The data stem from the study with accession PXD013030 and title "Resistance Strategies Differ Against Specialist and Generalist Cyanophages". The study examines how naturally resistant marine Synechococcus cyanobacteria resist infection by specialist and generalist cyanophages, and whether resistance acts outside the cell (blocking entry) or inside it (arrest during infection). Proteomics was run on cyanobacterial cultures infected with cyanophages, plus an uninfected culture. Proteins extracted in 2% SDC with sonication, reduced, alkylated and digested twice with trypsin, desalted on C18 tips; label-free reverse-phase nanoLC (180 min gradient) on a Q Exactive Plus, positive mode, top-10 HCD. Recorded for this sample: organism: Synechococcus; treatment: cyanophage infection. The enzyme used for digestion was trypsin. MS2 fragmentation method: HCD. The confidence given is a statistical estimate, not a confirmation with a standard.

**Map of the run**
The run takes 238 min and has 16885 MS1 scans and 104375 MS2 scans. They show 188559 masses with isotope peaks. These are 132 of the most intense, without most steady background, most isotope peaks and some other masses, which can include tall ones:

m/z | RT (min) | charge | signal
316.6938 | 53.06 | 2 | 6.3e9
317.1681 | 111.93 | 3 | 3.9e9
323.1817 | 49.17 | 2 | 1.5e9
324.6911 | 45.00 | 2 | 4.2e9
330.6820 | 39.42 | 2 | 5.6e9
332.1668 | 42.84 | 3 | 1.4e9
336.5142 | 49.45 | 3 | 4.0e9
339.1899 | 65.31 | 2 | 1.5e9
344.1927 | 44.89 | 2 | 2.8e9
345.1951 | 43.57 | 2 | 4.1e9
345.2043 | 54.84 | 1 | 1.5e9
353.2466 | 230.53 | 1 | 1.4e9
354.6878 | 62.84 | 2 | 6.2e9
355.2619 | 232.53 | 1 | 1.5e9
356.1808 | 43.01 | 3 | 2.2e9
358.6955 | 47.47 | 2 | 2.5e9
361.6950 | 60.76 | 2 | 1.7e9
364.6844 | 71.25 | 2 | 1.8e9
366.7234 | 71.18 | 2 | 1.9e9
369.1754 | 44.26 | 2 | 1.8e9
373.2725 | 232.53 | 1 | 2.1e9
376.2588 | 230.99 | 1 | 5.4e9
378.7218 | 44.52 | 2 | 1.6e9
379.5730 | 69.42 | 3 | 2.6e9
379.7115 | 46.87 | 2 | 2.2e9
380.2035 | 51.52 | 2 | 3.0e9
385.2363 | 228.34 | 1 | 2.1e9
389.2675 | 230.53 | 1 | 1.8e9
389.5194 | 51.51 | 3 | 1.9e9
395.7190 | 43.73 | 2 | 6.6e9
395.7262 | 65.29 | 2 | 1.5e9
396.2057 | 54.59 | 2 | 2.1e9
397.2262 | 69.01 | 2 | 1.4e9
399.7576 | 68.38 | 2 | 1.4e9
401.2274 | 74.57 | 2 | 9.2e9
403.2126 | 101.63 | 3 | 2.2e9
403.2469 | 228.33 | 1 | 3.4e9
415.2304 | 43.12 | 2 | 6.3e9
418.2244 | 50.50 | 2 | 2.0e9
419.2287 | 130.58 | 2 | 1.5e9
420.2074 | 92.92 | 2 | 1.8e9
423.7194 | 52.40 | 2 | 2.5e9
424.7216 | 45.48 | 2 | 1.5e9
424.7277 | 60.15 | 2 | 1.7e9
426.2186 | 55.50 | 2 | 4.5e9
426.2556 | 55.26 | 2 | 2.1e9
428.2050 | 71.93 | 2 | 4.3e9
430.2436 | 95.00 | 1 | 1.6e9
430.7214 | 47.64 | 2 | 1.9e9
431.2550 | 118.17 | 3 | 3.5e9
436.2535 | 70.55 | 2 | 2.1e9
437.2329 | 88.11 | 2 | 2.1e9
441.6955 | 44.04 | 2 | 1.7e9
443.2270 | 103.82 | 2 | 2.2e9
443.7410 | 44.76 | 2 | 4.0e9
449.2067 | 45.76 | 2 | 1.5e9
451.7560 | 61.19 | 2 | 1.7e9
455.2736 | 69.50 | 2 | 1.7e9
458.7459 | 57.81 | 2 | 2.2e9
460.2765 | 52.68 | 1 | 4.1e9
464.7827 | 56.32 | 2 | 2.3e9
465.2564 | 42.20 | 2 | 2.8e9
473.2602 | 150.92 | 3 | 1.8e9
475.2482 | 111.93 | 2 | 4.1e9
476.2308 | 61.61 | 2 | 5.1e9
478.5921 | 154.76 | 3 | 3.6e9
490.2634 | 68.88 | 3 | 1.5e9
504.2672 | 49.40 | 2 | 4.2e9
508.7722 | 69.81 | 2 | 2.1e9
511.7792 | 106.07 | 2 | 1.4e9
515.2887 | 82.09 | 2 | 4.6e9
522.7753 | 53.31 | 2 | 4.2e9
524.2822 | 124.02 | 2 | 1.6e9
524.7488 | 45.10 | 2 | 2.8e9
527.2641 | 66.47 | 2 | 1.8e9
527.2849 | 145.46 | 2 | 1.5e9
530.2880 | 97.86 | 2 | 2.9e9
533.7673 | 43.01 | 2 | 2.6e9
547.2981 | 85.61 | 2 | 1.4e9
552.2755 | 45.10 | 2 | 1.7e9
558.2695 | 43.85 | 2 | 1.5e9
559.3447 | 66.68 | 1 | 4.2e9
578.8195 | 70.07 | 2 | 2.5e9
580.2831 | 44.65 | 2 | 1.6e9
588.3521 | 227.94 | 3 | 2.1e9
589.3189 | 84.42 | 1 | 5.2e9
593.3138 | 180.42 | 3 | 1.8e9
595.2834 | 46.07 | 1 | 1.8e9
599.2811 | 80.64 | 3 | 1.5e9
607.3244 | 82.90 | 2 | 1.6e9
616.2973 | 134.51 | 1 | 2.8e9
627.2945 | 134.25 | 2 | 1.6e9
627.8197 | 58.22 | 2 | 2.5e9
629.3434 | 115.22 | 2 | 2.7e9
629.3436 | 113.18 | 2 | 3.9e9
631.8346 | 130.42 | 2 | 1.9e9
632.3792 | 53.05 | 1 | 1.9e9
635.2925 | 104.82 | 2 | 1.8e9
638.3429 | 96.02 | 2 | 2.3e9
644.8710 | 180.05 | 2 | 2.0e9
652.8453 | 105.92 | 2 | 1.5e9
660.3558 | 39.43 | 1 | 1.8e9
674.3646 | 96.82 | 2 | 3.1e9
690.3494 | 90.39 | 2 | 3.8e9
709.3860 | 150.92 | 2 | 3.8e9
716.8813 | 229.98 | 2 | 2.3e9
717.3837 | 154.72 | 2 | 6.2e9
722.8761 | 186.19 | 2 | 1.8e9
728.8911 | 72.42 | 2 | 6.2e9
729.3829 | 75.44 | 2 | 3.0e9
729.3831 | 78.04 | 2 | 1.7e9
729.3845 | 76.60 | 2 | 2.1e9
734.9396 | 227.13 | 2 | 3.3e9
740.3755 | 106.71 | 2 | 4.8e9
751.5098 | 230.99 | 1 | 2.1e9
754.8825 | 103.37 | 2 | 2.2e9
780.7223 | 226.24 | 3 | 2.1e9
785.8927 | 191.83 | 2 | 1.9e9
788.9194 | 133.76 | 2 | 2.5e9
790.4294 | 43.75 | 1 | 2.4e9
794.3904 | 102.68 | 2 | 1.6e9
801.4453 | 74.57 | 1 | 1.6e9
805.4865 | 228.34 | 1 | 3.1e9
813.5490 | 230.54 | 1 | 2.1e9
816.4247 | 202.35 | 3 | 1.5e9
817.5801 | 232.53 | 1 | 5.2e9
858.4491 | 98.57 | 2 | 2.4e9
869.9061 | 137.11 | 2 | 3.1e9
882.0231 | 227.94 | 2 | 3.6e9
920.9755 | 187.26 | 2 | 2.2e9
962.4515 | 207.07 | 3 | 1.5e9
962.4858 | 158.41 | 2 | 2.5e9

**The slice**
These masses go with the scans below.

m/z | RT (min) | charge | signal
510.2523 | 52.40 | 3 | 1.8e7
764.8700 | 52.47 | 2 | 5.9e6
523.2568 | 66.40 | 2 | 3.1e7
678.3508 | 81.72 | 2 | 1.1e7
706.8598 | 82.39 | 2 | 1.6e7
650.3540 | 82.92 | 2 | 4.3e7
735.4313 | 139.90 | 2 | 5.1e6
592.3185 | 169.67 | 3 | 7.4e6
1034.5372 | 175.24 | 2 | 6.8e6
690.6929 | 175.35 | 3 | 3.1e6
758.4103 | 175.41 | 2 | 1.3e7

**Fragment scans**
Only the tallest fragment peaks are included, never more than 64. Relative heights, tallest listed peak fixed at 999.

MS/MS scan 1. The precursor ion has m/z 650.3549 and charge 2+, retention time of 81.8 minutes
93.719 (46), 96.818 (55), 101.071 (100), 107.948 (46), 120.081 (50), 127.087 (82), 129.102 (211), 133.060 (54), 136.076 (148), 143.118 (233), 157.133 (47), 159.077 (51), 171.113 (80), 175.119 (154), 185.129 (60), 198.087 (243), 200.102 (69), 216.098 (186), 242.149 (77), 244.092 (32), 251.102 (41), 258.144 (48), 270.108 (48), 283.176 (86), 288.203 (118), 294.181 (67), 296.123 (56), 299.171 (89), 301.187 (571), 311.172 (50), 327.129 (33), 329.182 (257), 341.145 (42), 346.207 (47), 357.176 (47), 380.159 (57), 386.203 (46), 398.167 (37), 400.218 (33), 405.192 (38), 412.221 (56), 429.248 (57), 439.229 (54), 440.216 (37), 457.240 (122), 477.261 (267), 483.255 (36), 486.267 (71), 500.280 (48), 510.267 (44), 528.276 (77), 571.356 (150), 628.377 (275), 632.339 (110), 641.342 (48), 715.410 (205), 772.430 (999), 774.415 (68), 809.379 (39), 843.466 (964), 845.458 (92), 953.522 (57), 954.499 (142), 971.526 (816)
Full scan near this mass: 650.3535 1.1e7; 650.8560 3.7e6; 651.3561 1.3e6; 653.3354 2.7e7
Peak annotations: 175.119: y1, 288.203: y2, 571.356: y5, 628.377: y6, 715.410: y7, 772.430: y8, 843.466: y9, 971.526: y10, 486.267: y10++, 159.077: b2, 216.098: b3, 329.182: b4, 457.240: b5, 528.276: b6, 953.522: y10-H2O, 954.499: y10-NH3, 477.261: y10-H2O++, 198.087: b3-H2O, 311.172: b4-H2O, 439.229: b5-H2O, 440.216: b5-NH3, 510.267: b6-H2O, 809.379: b10-NH3, 301.187: a4, 429.248: a5, 500.280: a6, 143.118: GI-CO internal, 171.113: GI internal, 200.102: QA internal, 242.149: IQ internal, 258.144: SGI internal, 299.171: GIQ internal, 386.203: SGIQ internal, 101.071: immonium Q
Best candidate: ASGIQAGSGPSVIR
Reliability: 0.99

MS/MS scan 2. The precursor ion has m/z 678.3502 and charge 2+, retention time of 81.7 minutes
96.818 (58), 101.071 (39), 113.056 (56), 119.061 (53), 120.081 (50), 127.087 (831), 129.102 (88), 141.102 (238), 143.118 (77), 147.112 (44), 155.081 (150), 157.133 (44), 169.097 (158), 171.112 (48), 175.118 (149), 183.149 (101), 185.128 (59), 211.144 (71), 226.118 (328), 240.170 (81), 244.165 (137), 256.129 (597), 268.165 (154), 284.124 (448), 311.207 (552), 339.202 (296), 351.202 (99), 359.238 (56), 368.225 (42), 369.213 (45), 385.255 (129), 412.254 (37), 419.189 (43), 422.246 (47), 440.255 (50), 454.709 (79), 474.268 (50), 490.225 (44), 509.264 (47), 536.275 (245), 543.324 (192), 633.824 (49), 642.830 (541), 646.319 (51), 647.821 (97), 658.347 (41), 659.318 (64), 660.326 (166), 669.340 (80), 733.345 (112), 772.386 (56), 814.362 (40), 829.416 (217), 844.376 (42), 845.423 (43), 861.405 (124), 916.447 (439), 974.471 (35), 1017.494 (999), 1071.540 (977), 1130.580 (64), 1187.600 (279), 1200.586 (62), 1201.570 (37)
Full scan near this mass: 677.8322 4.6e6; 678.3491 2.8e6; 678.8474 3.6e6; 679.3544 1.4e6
Peak annotations: 175.118: y1, 385.255: y3, 543.324: y5, 658.347: y6, 829.416: y8, 916.447: y9, 1017.494: y10, 1130.580: y11, 1187.600: y12, 642.830: y13++, 169.097: b2, 226.118: b3, 339.202: b4, 368.225: y3-NH3, 633.824: y13-H2O++, 141.102: a2, 311.207: a4, 669.340: parent-H2O++, 127.087: PG-CO internal, 143.118: GI-CO internal, 155.081: PG internal, 171.112: GI internal, 183.149: PL-CO internal, 211.144: PL internal, 256.129: SAP internal, 268.165: PGI internal, 369.213: PGIT internal
Best candidate: APGITSGNDSAPLR
Reliability: 0.99

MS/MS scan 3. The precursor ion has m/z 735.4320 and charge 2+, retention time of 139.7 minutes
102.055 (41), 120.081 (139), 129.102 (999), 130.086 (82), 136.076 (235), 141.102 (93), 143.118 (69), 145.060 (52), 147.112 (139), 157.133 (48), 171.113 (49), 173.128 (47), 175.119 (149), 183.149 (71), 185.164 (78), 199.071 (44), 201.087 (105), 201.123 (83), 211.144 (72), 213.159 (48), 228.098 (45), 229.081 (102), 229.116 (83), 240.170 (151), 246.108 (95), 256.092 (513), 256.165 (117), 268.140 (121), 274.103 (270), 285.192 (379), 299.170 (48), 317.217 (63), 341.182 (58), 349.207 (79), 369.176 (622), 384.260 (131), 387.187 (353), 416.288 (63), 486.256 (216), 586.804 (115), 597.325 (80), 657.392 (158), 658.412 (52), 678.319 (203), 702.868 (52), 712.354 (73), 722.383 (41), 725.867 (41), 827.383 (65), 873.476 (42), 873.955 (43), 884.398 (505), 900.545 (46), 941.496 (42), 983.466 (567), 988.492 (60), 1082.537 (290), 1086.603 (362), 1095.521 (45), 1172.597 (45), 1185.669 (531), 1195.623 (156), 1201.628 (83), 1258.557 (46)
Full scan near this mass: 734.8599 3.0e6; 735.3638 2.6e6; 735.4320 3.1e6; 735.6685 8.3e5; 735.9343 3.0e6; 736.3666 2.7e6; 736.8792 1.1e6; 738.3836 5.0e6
Peak annotations: 147.112: y1, 317.217: y3, 416.288: y4, 658.412: y6, 900.545: y8, 1086.603: y10, 1185.669: y11, 657.392: y12++, 285.192: b2, 384.260: b3, 941.496: b8, 130.086: y1-NH3, 341.182: b6-H2O++, 597.325: b11-NH3++, 129.102: a1, 102.055: immonium E
Best candidate: (cam)-VKVGEEIEIVGIK
Reliability: 0.80

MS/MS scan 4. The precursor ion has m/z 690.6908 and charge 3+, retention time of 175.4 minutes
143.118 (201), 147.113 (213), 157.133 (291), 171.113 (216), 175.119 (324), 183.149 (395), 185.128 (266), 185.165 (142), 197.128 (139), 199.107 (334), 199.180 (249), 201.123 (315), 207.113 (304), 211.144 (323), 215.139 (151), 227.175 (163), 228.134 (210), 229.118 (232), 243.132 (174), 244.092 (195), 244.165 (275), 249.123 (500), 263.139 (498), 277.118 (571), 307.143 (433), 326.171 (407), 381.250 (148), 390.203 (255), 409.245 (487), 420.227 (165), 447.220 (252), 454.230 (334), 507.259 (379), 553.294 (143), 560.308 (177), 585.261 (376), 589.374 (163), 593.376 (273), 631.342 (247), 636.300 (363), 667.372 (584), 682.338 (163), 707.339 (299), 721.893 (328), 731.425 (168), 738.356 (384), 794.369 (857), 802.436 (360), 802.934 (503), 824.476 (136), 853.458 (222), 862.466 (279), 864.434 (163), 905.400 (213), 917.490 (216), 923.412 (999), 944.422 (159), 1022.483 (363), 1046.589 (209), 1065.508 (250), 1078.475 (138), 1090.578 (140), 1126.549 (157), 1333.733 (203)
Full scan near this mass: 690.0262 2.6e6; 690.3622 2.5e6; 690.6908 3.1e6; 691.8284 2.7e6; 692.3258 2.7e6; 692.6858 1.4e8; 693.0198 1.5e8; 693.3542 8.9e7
Peak annotations: 147.113: y1, 307.143: y2, 420.227: y3, 507.259: y4, 636.300: y5, 707.339: y6, 794.369: y7, 923.412: y8, 1022.483: y9, 738.356: y13++, 185.128: b2, 1046.589: b10, 905.400: y8-H2O, 157.133: a2, 326.171: PLD internal, 409.245: PTPL internal, 454.230: PLDQ internal, 553.294: PLDQV internal, 682.338: PLDQVE internal
Best candidate: LAPTPLPLDQVESAESLC(cam)K via the M+2 peak
Reliability: 0.99

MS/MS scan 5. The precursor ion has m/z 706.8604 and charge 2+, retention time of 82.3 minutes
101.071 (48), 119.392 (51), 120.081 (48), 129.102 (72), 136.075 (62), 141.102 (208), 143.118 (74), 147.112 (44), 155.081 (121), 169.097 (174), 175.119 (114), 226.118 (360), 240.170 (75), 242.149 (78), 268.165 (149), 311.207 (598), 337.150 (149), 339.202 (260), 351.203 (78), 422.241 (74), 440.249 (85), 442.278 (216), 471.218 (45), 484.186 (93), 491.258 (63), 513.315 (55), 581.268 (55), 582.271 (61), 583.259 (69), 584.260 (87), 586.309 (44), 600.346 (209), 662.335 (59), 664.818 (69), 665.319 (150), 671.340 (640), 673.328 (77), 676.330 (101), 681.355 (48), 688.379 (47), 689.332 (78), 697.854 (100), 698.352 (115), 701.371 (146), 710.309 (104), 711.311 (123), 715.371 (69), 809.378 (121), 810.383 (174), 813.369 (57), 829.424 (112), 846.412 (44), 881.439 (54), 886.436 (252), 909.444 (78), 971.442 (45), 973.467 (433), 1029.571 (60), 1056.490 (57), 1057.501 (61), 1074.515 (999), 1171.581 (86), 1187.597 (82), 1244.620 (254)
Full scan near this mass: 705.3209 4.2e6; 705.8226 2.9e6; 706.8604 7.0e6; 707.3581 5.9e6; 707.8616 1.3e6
Peak annotations: none made
Best candidate: unknown

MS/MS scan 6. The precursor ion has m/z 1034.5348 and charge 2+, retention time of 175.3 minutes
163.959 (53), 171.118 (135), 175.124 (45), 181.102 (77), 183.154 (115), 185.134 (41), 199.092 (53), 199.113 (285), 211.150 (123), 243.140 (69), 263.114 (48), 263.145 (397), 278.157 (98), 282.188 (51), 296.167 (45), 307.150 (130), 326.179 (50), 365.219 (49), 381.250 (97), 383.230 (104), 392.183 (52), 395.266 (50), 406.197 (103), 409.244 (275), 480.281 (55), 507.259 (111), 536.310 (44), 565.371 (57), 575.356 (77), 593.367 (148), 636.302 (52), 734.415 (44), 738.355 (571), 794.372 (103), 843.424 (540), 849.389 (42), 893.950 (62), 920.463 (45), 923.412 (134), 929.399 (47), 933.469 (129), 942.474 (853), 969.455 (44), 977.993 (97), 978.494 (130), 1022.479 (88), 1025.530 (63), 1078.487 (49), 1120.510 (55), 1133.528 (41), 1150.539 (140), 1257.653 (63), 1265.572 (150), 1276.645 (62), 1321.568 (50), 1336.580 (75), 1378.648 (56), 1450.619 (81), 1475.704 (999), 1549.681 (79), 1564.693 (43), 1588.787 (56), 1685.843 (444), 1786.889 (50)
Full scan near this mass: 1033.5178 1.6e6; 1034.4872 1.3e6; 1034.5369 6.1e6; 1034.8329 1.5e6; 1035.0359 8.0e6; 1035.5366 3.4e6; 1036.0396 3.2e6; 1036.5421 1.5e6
Peak annotations: 507.259: y4, 636.302: y5, 794.372: y7, 923.412: y8, 1022.479: y9, 1150.539: y10, 1265.572: y11, 1378.648: y12, 1475.704: y13, 738.355: y13++, 1588.787: y14, 1685.843: y15, 843.424: y15++, 1786.889: y16, 893.950: y16++, 942.474: y17++, 977.993: y18++, 383.230: b4, 480.281: b5, 593.367: b6, 933.469: y17-H2O++, 365.219: b4-H2O, 575.356: b6-H2O, 565.371: a6, 1025.530: parent-H2O++, 409.244: PTPL internal, 536.310: PLPLD internal, 978.494: y18++ isotope
Best candidate: LAPTPLPLDQVESAESLC(cam)K
Reliability: 0.99

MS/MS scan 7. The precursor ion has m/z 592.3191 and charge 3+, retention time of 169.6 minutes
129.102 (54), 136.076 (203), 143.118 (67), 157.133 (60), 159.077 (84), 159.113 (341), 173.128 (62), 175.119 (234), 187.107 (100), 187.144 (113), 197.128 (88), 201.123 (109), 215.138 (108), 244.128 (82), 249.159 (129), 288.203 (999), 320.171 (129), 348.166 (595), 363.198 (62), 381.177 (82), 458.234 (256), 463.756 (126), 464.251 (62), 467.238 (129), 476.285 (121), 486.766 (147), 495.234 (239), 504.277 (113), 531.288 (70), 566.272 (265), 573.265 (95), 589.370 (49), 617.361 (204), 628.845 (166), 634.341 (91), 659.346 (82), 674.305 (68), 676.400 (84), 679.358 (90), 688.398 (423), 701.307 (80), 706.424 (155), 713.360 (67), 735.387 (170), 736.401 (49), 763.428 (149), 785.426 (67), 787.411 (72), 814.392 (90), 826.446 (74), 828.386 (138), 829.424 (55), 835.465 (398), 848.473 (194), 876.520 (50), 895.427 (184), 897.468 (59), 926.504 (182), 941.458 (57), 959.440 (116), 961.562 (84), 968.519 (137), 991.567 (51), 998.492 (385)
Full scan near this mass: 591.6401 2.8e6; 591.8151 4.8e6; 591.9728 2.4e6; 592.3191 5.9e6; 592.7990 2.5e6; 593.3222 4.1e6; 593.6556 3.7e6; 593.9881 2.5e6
Peak annotations: 634.341: y6, 735.387: y7, 848.473: y8, 961.562: y9, 215.138: b2, 701.307: b6, 814.392: b7, 129.102: y1-H2O, 197.128: b2-H2O, 187.144: a2
Best candidate: LTEDQNIIITGLTSEK
Reliability: 0.90
Likely co-fragmented peptide: SAAEGTPPGELSSLLTSR/3 at m/z 591.64, with 159.077: b2, 175.119: y1, 363.198: y3, 476.285: y4, 589.370: y5, 676.400: y6, 763.428: y7

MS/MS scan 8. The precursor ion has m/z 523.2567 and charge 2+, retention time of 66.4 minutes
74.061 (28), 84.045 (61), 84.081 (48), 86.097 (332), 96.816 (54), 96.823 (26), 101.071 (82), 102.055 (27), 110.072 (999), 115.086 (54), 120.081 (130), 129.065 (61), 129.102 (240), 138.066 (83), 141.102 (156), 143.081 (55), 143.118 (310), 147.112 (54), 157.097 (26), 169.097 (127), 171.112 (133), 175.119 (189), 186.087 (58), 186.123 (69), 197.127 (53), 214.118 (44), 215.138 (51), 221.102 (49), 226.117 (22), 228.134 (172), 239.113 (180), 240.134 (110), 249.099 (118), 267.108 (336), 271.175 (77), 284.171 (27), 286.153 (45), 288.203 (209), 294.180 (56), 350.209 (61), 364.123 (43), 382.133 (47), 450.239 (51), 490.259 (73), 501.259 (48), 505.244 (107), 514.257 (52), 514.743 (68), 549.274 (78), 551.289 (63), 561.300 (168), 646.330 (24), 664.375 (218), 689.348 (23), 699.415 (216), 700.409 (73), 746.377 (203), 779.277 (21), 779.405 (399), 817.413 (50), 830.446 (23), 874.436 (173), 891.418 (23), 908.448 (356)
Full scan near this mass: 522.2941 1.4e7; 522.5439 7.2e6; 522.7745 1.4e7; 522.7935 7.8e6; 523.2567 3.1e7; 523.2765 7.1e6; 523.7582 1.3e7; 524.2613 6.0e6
Peak annotations: 175.119: y1, 450.239: y3, 551.289: y4, 664.375: y5, 779.405: y6, 908.448: y7, 267.108: b2, 382.133: b3, 286.153: y2-NH3, 891.418: y7-NH3, 249.099: b2-H2O, 364.123: b3-H2O, 239.113: a2, 514.257: parent-H2O++, 514.743: parent-NH3++, 197.127: LT-H2O internal, 215.138: LT internal, 74.061: immonium T, 84.045: immonium E-H2O, 86.097: immonium L/I, 101.071: immonium Q, 102.055: immonium E, 110.072: immonium H, 120.081: immonium F
Best candidate: HEDLTFQR
Reliability: 0.99
Likely co-fragmented peptide: GLGAGQASDLR/2 at m/z 522.77, with 171.112: b2, 228.134: b3, 288.203: y2, 490.259: y4, 561.300: y5, 746.377: y7, 817.413: y8, 874.436: y9

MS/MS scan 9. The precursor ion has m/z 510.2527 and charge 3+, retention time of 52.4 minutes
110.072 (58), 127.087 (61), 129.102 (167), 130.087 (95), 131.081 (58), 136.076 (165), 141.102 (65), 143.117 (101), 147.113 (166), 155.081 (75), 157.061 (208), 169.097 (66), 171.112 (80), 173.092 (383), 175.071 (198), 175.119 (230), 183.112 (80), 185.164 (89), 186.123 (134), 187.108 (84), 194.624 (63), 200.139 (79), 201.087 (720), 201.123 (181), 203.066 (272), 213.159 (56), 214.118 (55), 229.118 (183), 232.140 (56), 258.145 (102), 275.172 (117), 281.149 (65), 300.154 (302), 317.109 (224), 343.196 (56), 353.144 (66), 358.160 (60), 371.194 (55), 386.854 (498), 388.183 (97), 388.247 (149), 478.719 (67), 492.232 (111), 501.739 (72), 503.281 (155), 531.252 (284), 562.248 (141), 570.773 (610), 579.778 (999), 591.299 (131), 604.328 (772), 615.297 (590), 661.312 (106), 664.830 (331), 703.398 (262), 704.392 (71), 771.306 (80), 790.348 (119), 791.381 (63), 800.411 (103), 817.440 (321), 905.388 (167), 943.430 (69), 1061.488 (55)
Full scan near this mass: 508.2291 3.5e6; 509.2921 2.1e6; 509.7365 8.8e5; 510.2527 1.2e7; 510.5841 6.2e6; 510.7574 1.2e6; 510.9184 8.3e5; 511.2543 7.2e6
Peak annotations: 175.119: y1, 194.624: y3++, 1061.488: y10, 531.252: y10++, 579.778: y11++, 615.297: y12++, 664.830: y13++, 201.087: b2, 300.154: b3, 371.194: b4, 570.773: y11-H2O++, 173.092: a2, 343.196: a4, 141.102: AP-CO internal, 143.117: VA-CO internal, 169.097: AP internal, 171.112: VA internal, 201.123: EV-CO internal, 229.118: EV internal, 317.109: SGN(deam)G internal
Best candidate: AEVAPPSETSGN(deam)GRR
Reliability: 0.80

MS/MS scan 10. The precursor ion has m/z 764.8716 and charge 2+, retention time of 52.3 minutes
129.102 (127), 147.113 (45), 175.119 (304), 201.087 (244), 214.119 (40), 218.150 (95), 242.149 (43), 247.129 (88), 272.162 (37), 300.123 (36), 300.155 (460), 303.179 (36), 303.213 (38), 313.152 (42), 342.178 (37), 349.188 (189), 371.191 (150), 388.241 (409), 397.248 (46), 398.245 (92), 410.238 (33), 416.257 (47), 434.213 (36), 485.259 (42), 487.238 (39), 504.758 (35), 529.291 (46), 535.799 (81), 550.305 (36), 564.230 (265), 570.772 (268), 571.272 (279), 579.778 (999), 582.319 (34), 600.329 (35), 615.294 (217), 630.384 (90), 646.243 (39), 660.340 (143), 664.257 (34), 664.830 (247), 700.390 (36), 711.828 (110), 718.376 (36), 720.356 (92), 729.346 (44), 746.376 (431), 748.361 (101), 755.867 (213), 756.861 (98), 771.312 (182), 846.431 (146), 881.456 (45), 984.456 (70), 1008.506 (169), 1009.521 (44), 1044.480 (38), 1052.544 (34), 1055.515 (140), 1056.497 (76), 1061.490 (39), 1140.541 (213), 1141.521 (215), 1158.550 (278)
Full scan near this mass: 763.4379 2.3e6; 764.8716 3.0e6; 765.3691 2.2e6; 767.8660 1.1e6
Peak annotations: 175.119: y1, 388.241: y3, 1061.490: y10, 1158.550: y11, 579.778: y11++, 615.294: y12++, 664.830: y13++, 729.346: y14++, 201.087: b2, 300.155: b3, 371.191: b4, 485.259: y4-H2O, 1140.541: y11-H2O, 570.772: y11-H2O++, 272.162: a3, 755.867: parent-H2O++, 571.272: y11-H2O++ isotope
Best candidate: AEVAPPSETSGN(deam)GRR
Reliability: 0.95

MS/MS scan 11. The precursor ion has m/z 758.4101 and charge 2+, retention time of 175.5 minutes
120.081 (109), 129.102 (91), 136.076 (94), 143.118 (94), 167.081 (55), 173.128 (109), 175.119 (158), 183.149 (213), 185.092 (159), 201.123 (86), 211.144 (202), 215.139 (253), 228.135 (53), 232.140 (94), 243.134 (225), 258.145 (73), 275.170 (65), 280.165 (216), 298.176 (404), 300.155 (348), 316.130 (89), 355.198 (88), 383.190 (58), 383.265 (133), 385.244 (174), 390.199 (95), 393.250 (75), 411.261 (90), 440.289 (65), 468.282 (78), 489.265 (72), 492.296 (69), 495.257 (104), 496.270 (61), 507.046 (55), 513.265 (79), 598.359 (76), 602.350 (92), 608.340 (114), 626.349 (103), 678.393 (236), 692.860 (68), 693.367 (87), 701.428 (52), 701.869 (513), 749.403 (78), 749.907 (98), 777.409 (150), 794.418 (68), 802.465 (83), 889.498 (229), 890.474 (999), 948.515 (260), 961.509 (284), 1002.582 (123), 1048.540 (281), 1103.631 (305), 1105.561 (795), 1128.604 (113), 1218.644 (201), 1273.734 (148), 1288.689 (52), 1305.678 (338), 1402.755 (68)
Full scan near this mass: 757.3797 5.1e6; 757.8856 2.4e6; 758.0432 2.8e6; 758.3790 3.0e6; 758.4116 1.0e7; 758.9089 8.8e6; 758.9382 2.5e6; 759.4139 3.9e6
Peak annotations: 175.119: y1, 232.140: y2, 492.296: y4, 678.393: y6, 890.474: y8, 961.509: y9, 1048.540: y10, 1105.561: y11, 1218.644: y12, 1305.678: y13, 701.869: y14++, 211.144: b2, 298.176: b3, 411.261: b4, 468.282: b5, 626.349: b7, 692.860: y14-H2O++, 280.165: b3-H2O, 393.250: b4-H2O, 608.340: b7-H2O, 183.149: a2, 383.265: a4, 440.289: a5, 598.359: a7, 749.403: parent-H2O++, 167.081: PS-H2O internal, 173.128: SL-CO internal, 185.092: PS internal, 201.123: SL internal, 258.145: SLG internal, 355.198: PSLG internal, 513.265: PSLGSA internal, 120.081: immonium F, 693.367: y14-H2O++ isotope, 749.907: parent-H2O++ isotope
Best candidate: LPSLGSAPDSVFLGR
Reliability: 0.99

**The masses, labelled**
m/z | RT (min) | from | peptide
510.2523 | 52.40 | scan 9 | AEVAPPSETSGN(deam)GRR (uncertain)
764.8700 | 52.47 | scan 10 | AEVAPPSETSGN(deam)GRR
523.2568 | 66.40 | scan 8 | HEDLTFQR
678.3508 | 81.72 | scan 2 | APGITSGNDSAPLR
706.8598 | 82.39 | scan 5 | no label
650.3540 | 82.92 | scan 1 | ASGIQAGSGPSVIR
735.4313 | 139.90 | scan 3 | (cam)-VKVGEEIEIVGIK (uncertain)
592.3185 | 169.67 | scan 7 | LTEDQNIIITGLTSEK
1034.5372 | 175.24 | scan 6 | LAPTPLPLDQVESAESLC(cam)K
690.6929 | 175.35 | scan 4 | LAPTPLPLDQVESAESLC(cam)K via the M+2 peak
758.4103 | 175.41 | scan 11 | LPSLGSAPDSVFLGR